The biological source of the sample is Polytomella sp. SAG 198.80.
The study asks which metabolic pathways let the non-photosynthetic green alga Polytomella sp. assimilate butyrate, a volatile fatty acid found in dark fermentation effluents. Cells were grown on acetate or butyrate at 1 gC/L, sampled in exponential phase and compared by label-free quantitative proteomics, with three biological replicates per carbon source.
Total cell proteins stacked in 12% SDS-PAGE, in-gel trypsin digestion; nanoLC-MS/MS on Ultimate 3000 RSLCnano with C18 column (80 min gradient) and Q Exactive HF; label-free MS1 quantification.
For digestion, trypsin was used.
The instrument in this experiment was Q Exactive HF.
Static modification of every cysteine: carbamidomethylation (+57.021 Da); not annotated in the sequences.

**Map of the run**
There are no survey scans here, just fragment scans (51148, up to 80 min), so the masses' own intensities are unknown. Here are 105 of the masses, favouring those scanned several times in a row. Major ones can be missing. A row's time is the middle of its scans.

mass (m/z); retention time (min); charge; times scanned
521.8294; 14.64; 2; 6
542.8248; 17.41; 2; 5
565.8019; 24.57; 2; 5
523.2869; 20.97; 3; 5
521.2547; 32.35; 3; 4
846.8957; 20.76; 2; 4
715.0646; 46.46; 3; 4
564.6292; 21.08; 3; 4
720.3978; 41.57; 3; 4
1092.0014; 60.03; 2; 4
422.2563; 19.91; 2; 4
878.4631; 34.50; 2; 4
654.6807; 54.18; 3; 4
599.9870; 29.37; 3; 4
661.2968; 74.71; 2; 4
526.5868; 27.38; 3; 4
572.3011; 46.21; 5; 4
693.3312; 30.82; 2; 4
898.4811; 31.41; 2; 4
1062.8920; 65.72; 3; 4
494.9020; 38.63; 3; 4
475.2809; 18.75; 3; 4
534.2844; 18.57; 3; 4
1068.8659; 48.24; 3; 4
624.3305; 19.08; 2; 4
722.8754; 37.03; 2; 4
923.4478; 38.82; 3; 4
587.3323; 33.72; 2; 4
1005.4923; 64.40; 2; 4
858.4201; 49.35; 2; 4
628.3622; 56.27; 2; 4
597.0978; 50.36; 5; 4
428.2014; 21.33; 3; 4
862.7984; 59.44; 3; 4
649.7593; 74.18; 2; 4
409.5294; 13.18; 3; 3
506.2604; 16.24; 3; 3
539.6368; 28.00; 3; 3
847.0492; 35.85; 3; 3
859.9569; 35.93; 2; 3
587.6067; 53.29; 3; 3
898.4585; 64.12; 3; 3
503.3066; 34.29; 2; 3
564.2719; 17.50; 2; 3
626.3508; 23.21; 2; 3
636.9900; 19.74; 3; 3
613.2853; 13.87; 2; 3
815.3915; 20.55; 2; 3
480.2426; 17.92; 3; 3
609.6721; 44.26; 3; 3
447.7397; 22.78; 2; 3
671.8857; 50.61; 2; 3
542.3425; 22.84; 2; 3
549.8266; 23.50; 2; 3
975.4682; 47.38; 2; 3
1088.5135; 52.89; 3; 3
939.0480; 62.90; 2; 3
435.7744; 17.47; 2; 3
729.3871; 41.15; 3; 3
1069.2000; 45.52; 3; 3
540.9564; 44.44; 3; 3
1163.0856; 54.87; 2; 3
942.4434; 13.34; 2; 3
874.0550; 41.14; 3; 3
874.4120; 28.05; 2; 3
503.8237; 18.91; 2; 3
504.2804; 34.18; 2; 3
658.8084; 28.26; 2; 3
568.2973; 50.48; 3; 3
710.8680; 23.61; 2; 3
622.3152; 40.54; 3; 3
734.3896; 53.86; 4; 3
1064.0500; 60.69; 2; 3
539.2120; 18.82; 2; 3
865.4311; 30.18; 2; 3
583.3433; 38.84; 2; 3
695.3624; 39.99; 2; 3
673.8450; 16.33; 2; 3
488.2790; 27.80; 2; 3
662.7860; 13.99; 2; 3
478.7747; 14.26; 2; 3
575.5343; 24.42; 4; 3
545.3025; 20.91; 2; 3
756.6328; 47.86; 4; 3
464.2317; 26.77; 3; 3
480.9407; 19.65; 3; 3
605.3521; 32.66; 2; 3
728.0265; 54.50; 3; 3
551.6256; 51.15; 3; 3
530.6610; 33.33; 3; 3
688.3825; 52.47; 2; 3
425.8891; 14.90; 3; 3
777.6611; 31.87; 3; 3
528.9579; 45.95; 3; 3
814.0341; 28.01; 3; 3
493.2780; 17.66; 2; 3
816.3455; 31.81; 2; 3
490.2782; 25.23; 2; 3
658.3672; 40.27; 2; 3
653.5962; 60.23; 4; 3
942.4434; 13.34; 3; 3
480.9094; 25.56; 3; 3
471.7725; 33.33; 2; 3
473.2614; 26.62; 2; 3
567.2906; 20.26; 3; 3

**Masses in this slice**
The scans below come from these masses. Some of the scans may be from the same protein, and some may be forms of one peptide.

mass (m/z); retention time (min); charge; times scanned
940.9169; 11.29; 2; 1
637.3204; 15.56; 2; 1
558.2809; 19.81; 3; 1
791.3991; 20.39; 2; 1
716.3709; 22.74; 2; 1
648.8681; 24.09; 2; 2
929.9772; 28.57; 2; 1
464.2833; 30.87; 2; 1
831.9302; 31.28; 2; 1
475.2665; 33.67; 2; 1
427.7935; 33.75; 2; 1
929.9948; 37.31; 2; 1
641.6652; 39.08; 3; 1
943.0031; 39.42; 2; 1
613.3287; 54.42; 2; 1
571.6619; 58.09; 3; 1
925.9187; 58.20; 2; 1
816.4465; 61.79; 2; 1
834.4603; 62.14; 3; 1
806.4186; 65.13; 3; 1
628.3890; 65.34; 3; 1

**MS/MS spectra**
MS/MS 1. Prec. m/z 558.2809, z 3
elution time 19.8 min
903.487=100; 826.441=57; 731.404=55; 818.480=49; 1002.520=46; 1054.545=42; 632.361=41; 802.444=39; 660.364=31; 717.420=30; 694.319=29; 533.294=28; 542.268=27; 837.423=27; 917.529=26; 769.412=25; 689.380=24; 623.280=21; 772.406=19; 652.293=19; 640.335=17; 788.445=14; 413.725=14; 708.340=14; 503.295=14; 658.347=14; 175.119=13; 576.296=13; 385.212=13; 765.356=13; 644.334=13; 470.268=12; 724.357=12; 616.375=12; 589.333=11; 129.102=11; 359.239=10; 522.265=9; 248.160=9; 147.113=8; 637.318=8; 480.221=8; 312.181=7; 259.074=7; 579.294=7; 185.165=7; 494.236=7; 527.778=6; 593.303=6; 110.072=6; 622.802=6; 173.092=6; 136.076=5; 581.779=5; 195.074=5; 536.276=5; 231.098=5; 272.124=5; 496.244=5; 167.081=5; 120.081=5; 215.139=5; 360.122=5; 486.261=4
Peptide: QM[+15.9949]TELDIGHVGEVTK
Chance of being right: 0.99
Other possibilities: none
Source protein: acetylglutamate kinase (A6XGV3, Polytomella parva)
Annotated peaks: 147.113 y1, 248.160 y2, 533.294 y5, 632.361 y6, 769.412 y7, 385.212 y7++, 826.441 y8, 413.725 y8++, 470.268 y9++, 1054.545 y10, 527.778 y10++, 129.102 y1-H2O, 640.335 y12-NH3++, 259.074 b2-NH3, 360.122 b3-NH3, 110.072 imm. H

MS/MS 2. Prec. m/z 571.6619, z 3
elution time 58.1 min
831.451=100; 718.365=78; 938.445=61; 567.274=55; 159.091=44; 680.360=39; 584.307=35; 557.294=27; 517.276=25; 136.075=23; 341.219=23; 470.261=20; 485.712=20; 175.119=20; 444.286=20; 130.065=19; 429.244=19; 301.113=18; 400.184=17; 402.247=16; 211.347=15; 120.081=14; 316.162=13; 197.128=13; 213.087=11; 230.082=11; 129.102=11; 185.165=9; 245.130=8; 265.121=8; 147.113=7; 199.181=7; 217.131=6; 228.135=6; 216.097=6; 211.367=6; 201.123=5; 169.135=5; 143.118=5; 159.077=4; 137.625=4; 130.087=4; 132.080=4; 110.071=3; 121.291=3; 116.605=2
Peptide: AGVITDLVLLNCVGIR
Chance of being right: 0.90
Other possibilities: none
Source protein: acetylglutamate kinase (A6XGV3, Polytomella parva)
Annotated peaks: 175.119 y1, 718.365 y6, 831.451 y7, 228.135 b3, 341.219 b4, 557.294 b6

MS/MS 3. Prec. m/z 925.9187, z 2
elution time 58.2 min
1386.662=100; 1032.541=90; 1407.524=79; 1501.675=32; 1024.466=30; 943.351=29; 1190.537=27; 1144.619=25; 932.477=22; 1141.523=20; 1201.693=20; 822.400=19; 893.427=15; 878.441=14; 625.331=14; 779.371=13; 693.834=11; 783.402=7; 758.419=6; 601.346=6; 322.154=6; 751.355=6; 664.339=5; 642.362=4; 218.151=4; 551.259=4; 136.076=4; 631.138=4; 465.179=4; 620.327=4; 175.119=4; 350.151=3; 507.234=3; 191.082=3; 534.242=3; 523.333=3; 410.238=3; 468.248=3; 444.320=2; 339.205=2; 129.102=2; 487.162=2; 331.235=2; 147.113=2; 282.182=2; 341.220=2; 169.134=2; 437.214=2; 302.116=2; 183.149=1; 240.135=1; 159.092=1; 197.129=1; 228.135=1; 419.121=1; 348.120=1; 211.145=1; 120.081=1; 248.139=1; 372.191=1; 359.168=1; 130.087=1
Peptide: not identified

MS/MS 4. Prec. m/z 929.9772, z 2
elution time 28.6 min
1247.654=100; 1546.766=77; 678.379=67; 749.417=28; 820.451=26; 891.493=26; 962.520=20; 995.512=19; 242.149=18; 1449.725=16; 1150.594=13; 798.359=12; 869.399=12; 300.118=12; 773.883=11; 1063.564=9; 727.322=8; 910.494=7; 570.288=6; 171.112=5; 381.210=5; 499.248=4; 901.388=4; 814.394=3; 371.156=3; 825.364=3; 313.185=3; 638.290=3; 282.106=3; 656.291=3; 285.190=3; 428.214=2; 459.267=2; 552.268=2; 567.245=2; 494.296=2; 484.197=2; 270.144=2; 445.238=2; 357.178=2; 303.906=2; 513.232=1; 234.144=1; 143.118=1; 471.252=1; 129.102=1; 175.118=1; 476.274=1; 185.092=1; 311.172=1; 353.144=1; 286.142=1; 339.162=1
Peptide: AVAAPSDPSTAAAAPSLFSK
Chance of being right: 0.99
Other possibilities: none
Source protein: Uncharacterized protein (PPAR00522_LOCUS9930, A0A7S0V052, Polytomella parva)
Annotated peaks: 234.144 y2, 381.210 y3, 494.296 y4, 678.379 y6, 749.417 y7, 820.451 y8, 891.493 y9, 962.520 y10, 1063.564 y11, 1150.594 y12, 1247.654 y13, 1449.725 y15, 1546.766 y16, 773.883 y16++, 171.112 b2, 242.149 b3, 313.185 b4, 129.102 y1-H2O, 143.118 a2, 285.190 a4, 185.092 internal-PS, 282.106 internal-PSD-H2O, 300.118 internal-PSD, 311.172 internal-AAAP, 371.156 internal-APSD, 428.214 internal-PSTAA, 499.248 internal-PSTAAA

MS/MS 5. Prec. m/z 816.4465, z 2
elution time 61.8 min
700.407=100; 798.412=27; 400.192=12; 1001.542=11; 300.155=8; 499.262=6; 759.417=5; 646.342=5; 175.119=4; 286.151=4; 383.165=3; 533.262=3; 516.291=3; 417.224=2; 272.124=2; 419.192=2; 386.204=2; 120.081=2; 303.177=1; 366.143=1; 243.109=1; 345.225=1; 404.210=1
Peptide: AAEFLVIELLEEQK
Chance of being right: 0.99
Other possibilities: none
Source protein: Uncharacterized protein (PPAR00522_LOCUS9930, A0A7S0V052, Polytomella parva)
Annotated peaks: 404.210 y3, 533.262 y4, 646.342 y5, 759.417 y6, 1001.542 y8, 272.124 b3, 419.192 b4, 386.204 y3-H2O, 120.081 imm. F

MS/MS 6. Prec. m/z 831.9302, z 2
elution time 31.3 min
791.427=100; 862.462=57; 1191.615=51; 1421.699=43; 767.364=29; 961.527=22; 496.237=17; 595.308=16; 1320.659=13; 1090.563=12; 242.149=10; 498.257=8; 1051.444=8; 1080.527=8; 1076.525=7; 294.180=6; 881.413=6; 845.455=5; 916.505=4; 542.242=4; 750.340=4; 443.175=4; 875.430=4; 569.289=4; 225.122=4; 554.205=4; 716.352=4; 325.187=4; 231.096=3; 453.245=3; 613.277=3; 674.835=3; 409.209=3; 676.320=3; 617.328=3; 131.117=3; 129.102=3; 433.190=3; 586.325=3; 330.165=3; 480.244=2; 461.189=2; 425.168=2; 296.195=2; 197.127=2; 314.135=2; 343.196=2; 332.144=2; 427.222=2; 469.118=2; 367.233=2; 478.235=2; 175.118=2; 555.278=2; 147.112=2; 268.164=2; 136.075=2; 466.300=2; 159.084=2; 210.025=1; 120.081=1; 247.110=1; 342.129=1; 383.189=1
Peptide: LQTETEVAPVVSDFK
Chance of being right: 0.99
Other possibilities: none
Source protein: Brix domain-containing protein (PPAR00522_LOCUS21075, A0A7S0VNY4, Polytomella parva)
Annotated peaks: 147.112 y1, 294.180 y2, 409.209 y3, 496.237 y4, 595.308 y5, 791.427 y7, 862.462 y8, 961.527 y9, 1090.563 y10, 1191.615 y11, 1320.659 y12, 1421.699 y13, 242.149 b2, 343.196 b3, 129.102 y1-H2O, 478.235 y4-H2O, 225.122 b2-NH3, 325.187 b3-H2O, 555.278 b5-H2O, 197.127 internal-PV, 231.096 internal-TE, 268.164 internal-VAP, 296.195 internal-PVV, 314.135 internal-TET-H2O, 330.165 internal-TEV, 332.144 internal-TET, 367.233 internal-VAPV, 461.189 internal-TETE, 498.257 internal-PVVSD, 120.081 imm. F

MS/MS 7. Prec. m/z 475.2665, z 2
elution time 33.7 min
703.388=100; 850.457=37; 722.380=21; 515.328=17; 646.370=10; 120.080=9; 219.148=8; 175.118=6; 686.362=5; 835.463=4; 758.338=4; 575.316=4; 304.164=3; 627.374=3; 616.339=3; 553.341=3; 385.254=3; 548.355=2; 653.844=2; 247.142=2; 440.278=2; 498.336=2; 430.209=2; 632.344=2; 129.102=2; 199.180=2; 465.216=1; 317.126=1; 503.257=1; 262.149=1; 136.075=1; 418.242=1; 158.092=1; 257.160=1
Peptide: VFGMGALVR
Chance of being right: 0.99
Other possibilities: none
Source protein: Uncharacterized protein (PPAR00522_LOCUS9930, A0A7S0V052, Polytomella parva)
Annotated peaks: 175.118 y1, 515.328 y5, 646.370 y6, 703.388 y7, 850.457 y8, 247.142 b2, 304.164 b3, 158.092 y1-NH3, 257.160 y2-NH3, 686.362 y7-NH3, 219.148 a2, 317.126 internal-GMGA, 120.080 imm. F

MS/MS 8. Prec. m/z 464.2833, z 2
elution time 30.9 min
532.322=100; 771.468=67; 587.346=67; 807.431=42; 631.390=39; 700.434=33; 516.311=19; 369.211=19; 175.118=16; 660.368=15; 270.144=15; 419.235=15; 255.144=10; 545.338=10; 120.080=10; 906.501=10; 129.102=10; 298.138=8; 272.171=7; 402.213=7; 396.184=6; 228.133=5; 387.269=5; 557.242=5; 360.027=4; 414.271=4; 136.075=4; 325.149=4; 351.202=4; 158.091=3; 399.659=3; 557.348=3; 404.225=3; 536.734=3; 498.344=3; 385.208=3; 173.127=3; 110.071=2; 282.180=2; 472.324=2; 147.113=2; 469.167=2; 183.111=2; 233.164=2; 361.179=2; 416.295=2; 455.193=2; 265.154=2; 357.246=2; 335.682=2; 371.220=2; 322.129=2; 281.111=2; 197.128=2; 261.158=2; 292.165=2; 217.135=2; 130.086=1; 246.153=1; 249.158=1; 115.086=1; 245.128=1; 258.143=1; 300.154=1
Peptide: GVALAEVLR
Chance of being right: 0.99
Other possibilities: none
Source protein: Intraflagellar transport protein 122 homolog (PPAR00522_LOCUS17044, A0A7S0VDQ0, Polytomella parva)
Annotated peaks: 175.118 y1, 387.269 y3, 516.311 y4, 587.346 y5, 700.434 y6, 771.468 y7, 228.133 b3, 158.091 y1-NH3, 129.102 a2, 300.154 internal-AEV, 385.208 internal-ALAE
Likely also present: NAAETVFDELKR [z=3] - 416.295 y3, 545.338 y4, 660.368 y5, 807.431 y6, 906.501 y7

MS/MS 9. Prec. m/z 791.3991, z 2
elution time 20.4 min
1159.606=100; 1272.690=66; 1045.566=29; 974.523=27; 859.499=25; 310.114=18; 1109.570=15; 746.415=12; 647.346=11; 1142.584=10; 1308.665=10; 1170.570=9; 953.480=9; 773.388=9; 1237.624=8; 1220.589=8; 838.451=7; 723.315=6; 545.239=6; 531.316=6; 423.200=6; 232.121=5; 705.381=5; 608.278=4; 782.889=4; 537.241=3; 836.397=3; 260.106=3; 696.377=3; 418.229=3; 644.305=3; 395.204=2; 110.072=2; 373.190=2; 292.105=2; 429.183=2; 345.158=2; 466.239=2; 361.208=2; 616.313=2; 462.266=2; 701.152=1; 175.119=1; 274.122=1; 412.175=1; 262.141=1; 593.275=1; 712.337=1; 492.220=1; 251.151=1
Peptide: CLAQGVDAAHIVDGR
Chance of being right: 0.90
Other possibilities: none
Source protein: acetylglutamate kinase (A6XGV3, Polytomella parva)
Annotated peaks: 175.119 y1, 696.377 y6, 838.451 y8, 953.480 y9, 1109.570 y11, 1237.624 y12, 1308.665 y13, 274.122 b2, 345.158 b3, 1220.589 y12-NH3, 782.889 prec-NH3++, 110.072 imm. H

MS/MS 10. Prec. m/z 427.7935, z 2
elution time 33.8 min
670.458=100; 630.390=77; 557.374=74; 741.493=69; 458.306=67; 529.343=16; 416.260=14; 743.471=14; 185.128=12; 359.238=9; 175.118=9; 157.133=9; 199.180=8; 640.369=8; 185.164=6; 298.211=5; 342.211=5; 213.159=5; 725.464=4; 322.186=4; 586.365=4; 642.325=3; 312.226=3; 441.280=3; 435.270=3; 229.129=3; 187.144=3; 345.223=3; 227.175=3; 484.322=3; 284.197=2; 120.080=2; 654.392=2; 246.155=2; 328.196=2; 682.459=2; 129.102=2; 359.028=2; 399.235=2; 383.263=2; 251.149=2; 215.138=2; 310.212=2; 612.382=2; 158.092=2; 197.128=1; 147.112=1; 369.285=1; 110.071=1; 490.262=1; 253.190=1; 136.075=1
Peptide: LAILVLGR
Chance of being right: 0.50
Other possibilities: LAIVLLGR, 0.30; another sequence or form, 0.20
These differ by one swap of neighbours.
Source protein: Uncharacterized protein (PPAR00522_LOCUS5827, A0A7S0YAJ8, Polytomella parva), if the peptide is right
Annotated peaks (first sequence): 175.118 y1, 345.223 y3, 557.374 y5, 670.458 y6, 741.493 y7, 185.128 b2, 298.211 b3, 158.092 y1-NH3, 328.196 y3-NH3, 157.133 a2, 185.164 internal-LV-CO, 199.180 internal-IL-CO, 213.159 internal-LV, 227.175 internal-IL, 383.263 internal-LVLG

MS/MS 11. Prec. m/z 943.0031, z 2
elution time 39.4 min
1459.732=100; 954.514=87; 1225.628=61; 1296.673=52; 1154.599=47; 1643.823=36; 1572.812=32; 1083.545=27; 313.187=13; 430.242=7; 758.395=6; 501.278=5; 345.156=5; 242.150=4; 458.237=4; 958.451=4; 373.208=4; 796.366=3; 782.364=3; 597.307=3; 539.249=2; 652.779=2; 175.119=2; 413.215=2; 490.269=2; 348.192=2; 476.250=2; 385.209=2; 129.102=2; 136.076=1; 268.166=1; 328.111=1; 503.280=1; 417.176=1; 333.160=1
Peptide: IQAIYAAAEPVAWAPASR
Chance of being right: 0.99
Other possibilities: none
Source protein: Bms1-type G domain-containing protein (PPAR00522_LOCUS6546, A0A7S0UVB9, Polytomella parva)
Annotated peaks: 175.119 y1, 430.242 y4, 501.278 y5, 758.395 y7, 954.514 y9, 1083.545 y10, 1154.599 y11, 1225.628 y12, 1296.673 y13, 1459.732 y14, 1572.812 y15, 242.150 b2, 313.187 b3, 413.215 y4-NH3, 268.166 internal-PVA, 348.192 internal-AIY, 476.250 internal-QAIY, 136.076 imm. Y

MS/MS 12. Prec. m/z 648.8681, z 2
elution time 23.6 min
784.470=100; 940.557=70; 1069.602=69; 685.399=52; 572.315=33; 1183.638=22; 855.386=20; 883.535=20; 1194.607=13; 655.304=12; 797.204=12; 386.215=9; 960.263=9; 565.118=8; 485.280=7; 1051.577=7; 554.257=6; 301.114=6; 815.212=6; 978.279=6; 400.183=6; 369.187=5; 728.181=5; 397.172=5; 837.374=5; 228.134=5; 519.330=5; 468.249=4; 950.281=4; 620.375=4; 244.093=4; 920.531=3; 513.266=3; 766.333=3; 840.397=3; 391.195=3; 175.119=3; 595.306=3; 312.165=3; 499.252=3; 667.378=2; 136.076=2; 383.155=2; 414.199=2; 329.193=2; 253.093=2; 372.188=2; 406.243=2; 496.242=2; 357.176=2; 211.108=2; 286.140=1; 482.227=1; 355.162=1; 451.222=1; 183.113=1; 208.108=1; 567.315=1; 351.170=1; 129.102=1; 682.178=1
Peptide: INEGVVISVGPGR
Chance of being right: 0.75
Other possibilities: another sequence or form, 0.25
Annotated peaks: 175.119 y1, 329.193 y3, 386.215 y4, 485.280 y5, 572.315 y6, 685.399 y7, 784.470 y8, 883.535 y9, 940.557 y10, 1069.602 y11, 1183.638 y12, 228.134 b2, 357.176 b3, 414.199 b4, 513.266 b5, 312.165 y3-NH3, 369.187 y4-NH3, 211.108 b2-NH3, 397.172 b4-NH3, 496.242 b5-NH3, 595.306 b6-NH3, 244.093 internal-NE, 286.140 internal-EGV, 301.114 internal-NEG, 400.183 internal-NEGV

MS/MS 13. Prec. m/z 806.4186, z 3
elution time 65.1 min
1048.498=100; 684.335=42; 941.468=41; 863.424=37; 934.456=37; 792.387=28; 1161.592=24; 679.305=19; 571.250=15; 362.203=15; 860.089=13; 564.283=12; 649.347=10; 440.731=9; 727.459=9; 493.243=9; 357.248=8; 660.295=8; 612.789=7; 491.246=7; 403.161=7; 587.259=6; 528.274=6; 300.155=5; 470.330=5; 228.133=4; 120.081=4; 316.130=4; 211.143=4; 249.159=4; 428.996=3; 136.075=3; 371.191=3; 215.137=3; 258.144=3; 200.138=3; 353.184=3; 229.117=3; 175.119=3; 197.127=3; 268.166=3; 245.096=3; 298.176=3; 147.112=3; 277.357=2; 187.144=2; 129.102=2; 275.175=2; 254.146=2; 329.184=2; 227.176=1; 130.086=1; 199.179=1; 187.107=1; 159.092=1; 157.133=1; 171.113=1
Peptide: SGLPM[+15.9949]ASPALLTTLNAALDAMSQK
Chance of being right: 0.98
Other possibilities: none
Source protein: Uncharacterized protein (PPAR00522_LOCUS9930, A0A7S0V052, Polytomella parva)
Annotated peaks: 147.112 y1, 275.175 y2, 362.203 y3, 493.243 y4, 564.283 y5, 679.305 y6, 792.387 y7, 863.424 y8, 934.456 y9, 1048.498 y10, 1161.592 y11, 258.144 b3, 660.295 b7, 941.468 b10, 129.102 y1-H2O, 130.086 y1-NH3, 171.113 internal-GL, 187.144 internal-LT-CO, 197.127 internal-LT-H2O, 199.179 internal-LL-CO, 200.138 internal-LN-CO, 211.143 internal-LP, 215.137 internal-LT, 227.176 internal-LL, 228.133 internal-LN, 229.117 internal-LD, 245.096 internal-PM[+15.9949], 268.166 internal-GLP, 300.155 internal-ALD, 316.130 internal-PM[+15.9949]A, 371.191 internal-AALD, 403.161 internal-PM[+15.9949]AS, 571.250 internal-PM[+15.9949]ASPA

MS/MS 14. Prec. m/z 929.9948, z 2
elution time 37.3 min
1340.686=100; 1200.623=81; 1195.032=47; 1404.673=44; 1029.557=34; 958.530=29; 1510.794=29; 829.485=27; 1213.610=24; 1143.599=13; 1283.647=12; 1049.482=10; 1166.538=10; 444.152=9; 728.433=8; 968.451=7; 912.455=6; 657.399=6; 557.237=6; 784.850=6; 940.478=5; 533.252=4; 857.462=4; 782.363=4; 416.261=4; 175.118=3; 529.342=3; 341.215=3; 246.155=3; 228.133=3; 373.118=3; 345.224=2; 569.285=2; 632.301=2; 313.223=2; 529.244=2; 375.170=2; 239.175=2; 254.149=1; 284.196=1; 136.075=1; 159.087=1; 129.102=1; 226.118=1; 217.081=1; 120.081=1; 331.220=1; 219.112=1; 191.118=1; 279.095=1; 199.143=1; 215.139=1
Peptide: GLLGLGM[+15.9949]GNAETAQLAVAR via the M+1 peak
Chance of being right: 0.99
Other possibilities: none
Source protein: S5 DRBM domain-containing protein (PPAR00522_LOCUS2145, A0A7S0YAF8, Polytomella parva)
Annotated peaks: 175.118 y1, 246.155 y2, 345.224 y3, 416.261 y4, 529.342 y5, 657.399 y6, 728.433 y7, 829.485 y8, 958.530 y9, 1029.557 y10, 1143.599 y11, 1200.623 y12, 1404.673 y14, 284.196 b3, 341.215 b4, 1340.686 y14-CH4SO, 1510.794 y16-CH4SO, 313.223 a4, 228.133 internal-GLG, 375.170 internal-GLGM[+15.9949]

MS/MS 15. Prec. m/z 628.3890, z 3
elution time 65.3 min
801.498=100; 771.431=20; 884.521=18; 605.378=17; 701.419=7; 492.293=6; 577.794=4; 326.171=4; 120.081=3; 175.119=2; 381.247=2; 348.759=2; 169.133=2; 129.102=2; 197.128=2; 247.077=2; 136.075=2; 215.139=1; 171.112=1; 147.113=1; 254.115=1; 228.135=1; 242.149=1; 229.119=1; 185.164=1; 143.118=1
Peptide: GFKPLDILVVPVIGIFR
Chance of being right: 0.90
Other possibilities: none
Source protein: Uncharacterized protein (PPAR00522_LOCUS15563, A0A7S0VEP7, Polytomella parva)
Annotated peaks: 175.119 y1, 492.293 y4, 605.378 y5, 801.498 y7, 771.431 b7, 884.521 b8, 143.118 internal-IG-CO, 169.133 internal-VP-CO, 171.112 internal-IG, 197.128 internal-VP, 229.119 internal-LD, 326.171 internal-PLD, 120.081 imm. F

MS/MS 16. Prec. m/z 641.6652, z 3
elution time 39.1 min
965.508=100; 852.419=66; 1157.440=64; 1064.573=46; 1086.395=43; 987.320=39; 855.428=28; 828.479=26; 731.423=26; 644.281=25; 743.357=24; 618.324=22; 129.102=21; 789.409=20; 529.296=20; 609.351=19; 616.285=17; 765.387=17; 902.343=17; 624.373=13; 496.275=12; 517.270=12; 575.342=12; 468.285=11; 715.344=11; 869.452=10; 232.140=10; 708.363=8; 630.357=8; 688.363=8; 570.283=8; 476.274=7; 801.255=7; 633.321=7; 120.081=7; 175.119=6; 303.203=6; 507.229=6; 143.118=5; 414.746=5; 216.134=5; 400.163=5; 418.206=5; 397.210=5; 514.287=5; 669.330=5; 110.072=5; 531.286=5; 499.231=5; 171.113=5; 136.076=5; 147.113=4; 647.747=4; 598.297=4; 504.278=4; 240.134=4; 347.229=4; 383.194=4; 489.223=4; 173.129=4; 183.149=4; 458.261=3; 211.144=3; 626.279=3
Peptide: SKPFFDHVLSFTVADGR
Chance of being right: 0.99
Other possibilities: none
Source protein: Brix domain-containing protein (PPAR00522_LOCUS21075, A0A7S0VNY4, Polytomella parva)
Annotated peaks: 175.119 y1, 232.140 y2, 418.206 y4, 517.270 y5, 618.324 y6, 765.387 y7, 383.194 y7++, 852.419 y8, 965.508 y9, 1064.573 y10, 216.134 b2, 400.163 internal-FDH, 499.231 internal-FDHV, 644.281 internal-PFFDH, 110.072 imm. H, 120.081 imm. F

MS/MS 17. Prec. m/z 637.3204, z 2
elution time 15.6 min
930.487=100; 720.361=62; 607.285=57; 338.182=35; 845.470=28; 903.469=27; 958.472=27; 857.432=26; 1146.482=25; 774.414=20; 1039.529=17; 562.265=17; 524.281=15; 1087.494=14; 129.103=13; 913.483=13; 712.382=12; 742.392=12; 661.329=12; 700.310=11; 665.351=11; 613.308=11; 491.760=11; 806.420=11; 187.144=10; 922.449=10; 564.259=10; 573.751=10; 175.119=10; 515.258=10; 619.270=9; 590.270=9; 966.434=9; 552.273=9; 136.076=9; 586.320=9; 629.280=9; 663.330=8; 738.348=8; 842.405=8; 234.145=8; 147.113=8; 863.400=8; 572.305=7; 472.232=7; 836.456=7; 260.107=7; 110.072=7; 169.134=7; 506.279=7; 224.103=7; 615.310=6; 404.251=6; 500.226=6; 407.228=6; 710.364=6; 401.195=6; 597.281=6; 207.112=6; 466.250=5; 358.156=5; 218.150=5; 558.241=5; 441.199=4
Peptide: ALETHLPGDYR via the M+2 peak
Chance of being right: 0.99
Other possibilities: none
Source protein: Bms1-type G domain-containing protein (PPAR00522_LOCUS6546, A0A7S0UVB9, Polytomella parva)
Annotated peaks: 175.119 y1, 338.182 y2, 607.285 y5, 720.361 y6, 857.432 y7, 958.472 y8, 552.273 b5, 665.351 b6, 524.281 a5, 110.072 imm. H, 136.076 imm. Y

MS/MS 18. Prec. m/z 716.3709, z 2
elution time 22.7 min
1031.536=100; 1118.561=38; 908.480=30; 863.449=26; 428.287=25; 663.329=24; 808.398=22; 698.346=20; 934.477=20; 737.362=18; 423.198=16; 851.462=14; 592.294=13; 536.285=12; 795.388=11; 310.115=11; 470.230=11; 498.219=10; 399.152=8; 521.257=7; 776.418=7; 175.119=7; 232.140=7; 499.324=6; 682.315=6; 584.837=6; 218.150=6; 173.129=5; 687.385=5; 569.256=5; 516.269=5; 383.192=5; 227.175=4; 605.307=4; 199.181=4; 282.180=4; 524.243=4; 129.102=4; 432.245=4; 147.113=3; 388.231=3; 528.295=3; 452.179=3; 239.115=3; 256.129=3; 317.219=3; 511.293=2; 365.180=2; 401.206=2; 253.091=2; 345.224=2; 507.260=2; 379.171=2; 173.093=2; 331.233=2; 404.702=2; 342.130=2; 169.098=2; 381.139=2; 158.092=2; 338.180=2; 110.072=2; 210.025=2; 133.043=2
Peptide: EALSPASIAASEASK
Chance of being right: 0.99
Other possibilities: none
Source protein: Uncharacterized protein (PPAR00522_LOCUS9930, A0A7S0V052, Polytomella parva)
Annotated peaks: 147.113 y1, 521.257 y5, 592.294 y6, 663.329 y7, 776.418 y8, 863.449 y9, 934.477 y10, 1031.536 y11, 516.269 y11++, 1118.561 y12, 401.206 b4, 129.102 y1-H2O, 507.260 y11-H2O++, 383.192 b4-H2O, 173.093 a2, 169.098 internal-PA, 256.129 internal-SPA

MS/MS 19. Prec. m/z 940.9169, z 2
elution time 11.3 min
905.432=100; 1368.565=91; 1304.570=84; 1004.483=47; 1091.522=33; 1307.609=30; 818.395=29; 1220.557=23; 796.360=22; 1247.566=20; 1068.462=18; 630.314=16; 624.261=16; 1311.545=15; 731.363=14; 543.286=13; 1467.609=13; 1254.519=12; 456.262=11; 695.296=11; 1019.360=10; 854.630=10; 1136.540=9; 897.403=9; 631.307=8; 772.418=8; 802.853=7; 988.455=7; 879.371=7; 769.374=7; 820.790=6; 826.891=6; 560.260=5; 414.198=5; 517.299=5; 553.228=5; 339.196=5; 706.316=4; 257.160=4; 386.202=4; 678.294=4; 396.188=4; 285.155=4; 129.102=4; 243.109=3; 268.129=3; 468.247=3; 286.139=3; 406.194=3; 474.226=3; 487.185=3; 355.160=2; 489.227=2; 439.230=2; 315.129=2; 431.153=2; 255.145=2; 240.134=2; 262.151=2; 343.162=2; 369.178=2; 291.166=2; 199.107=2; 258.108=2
Peptide: GAGVEVGGGEGNTTAAM[+15.9949]DGSK
Chance of being right: 0.99
Other possibilities: none
Source protein: Uncharacterized protein (PPAR00522_LOCUS9930, A0A7S0V052, Polytomella parva)
Annotated peaks: 291.166 y3, 406.194 y4, 553.228 y5, 624.261 y6, 695.296 y7, 796.360 y8, 897.403 y9, 1068.462 y11, 1254.519 y13, 1311.545 y14, 1368.565 y15, 285.155 b4, 414.198 b5, 129.102 y1-H2O, 489.227 y5-CH4SO, 631.307 y7-CH4SO, 1304.570 y15-CH4SO, 396.188 b5-H2O, 257.160 a4, 386.202 a5, 268.129 internal-GVE-H2O, 286.139 internal-GVE, 343.162 internal-EVGG

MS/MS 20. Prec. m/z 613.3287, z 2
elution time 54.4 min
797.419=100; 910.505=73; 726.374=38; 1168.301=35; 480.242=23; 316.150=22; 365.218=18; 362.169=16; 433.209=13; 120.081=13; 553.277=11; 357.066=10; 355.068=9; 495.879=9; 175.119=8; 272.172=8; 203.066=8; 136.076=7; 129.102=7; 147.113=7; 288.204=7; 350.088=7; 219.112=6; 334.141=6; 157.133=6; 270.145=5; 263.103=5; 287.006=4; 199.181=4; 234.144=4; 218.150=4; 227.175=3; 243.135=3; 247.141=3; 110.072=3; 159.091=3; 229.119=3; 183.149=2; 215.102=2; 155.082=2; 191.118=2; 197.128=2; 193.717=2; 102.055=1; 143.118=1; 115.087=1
Peptide: SDLLAFVDFAK
Chance of being right: 0.99
Other possibilities: none
Source protein: Bms1-type G domain-containing protein (PPAR00522_LOCUS6546, A0A7S0UVB9, Polytomella parva)
Annotated peaks: 147.113 y1, 218.150 y2, 365.218 y3, 480.242 y4, 726.374 y6, 797.419 y7, 910.505 y8, 203.066 b2, 316.150 b3, 129.102 y1-H2O, 191.118 internal-AF-CO, 199.181 internal-LL-CO, 215.102 internal-VD, 219.112 internal-AF, 227.175 internal-LL, 229.119 internal-DL, 263.103 internal-DF, 334.141 internal-DFA, 362.169 internal-FVD, 433.209 internal-AFVD, 120.081 imm. F

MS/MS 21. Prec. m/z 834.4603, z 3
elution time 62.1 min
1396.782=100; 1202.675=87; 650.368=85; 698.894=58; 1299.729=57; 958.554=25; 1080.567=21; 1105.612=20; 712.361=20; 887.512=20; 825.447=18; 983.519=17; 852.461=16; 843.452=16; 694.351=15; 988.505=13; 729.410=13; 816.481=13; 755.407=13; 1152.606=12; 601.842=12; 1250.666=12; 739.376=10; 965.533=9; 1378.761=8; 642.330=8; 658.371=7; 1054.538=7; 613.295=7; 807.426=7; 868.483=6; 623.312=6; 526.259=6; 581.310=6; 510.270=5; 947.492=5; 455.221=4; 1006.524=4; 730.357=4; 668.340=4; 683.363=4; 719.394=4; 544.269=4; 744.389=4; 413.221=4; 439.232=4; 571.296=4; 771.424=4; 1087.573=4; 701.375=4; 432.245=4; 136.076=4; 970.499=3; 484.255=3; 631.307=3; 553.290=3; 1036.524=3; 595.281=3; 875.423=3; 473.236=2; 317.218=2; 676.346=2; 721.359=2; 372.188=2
Peptide: unassigned

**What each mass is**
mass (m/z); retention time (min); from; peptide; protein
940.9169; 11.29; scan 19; GAGVEVGGGEGNTTAAM[+15.9949]DGSK; Uncharacterized protein (A0A7S0V052)
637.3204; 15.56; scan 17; ALETHLPGDYR via the M+2 peak; Bms1-type G domain-containing protein (A0A7S0UVB9)
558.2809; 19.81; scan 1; QM[+15.9949]TELDIGHVGEVTK; acetylglutamate kinase (A6XGV3)
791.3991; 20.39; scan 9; CLAQGVDAAHIVDGR; acetylglutamate kinase (A6XGV3)
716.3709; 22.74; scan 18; EALSPASIAASEASK; Uncharacterized protein (A0A7S0V052)
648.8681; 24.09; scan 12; INEGVVISVGPGR (uncertain); -
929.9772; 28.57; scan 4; AVAAPSDPSTAAAAPSLFSK; Uncharacterized protein (A0A7S0V052)
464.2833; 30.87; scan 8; GVALAEVLR; Intraflagellar transport protein 122 homolog (A0A7S0VDQ0)
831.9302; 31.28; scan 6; LQTETEVAPVVSDFK; Brix domain-containing protein (A0A7S0VNY4)
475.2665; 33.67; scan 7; VFGMGALVR; Uncharacterized protein (A0A7S0V052)
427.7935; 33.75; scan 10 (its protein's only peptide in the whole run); LAILVLGR (uncertain); Uncharacterized protein (A0A7S0YAJ8), if the peptide is right (rests on one peptide)
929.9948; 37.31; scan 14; GLLGLGM[+15.9949]GNAETAQLAVAR via the M+1 peak; S5 DRBM domain-containing protein (A0A7S0YAF8)
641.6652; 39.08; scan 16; SKPFFDHVLSFTVADGR; Brix domain-containing protein (A0A7S0VNY4)
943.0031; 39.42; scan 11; IQAIYAAAEPVAWAPASR; Bms1-type G domain-containing protein (A0A7S0UVB9)
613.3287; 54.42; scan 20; SDLLAFVDFAK; Bms1-type G domain-containing protein (A0A7S0UVB9)
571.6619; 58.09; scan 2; AGVITDLVLLNCVGIR; acetylglutamate kinase (A6XGV3)
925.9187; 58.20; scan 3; unknown; -
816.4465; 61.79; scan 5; AAEFLVIELLEEQK; Uncharacterized protein (A0A7S0V052)
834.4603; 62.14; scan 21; unknown; -
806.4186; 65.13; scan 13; SGLPM[+15.9949]ASPALLTTLNAALDAMSQK; Uncharacterized protein (A0A7S0V052)
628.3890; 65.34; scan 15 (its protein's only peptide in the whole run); GFKPLDILVVPVIGIFR; Uncharacterized protein (A0A7S0VEP7) (rests on one peptide)

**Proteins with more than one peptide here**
- Scans 1, 2 and 9: 3 peptides of acetylglutamate kinase (A6XGV3, Polytomella parva). These scans cover residues 87-102, 179-193 and 294-308 of its 329 residues.
- Scans 4, 5, 7, 13, 18 and 19: 6 peptides of Uncharacterized protein (PPAR00522_LOCUS9930, A0A7S0V052, Polytomella parva). These scans cover residues 38-51, 160-192, 314-354 and 968-982 of its 1057 residues.
- Scans 6 and 16: 2 peptides of Brix domain-containing protein (PPAR00522_LOCUS21075, A0A7S0VNY4, Polytomella parva). These scans cover residues 22-36 and 177-193 of its 262 residues.
- Scans 11, 17 and 20: 3 peptides of Bms1-type G domain-containing protein (PPAR00522_LOCUS6546, A0A7S0UVB9, Polytomella parva). These scans cover residues 172-182, 253-263 and 363-380 of its 485 residues.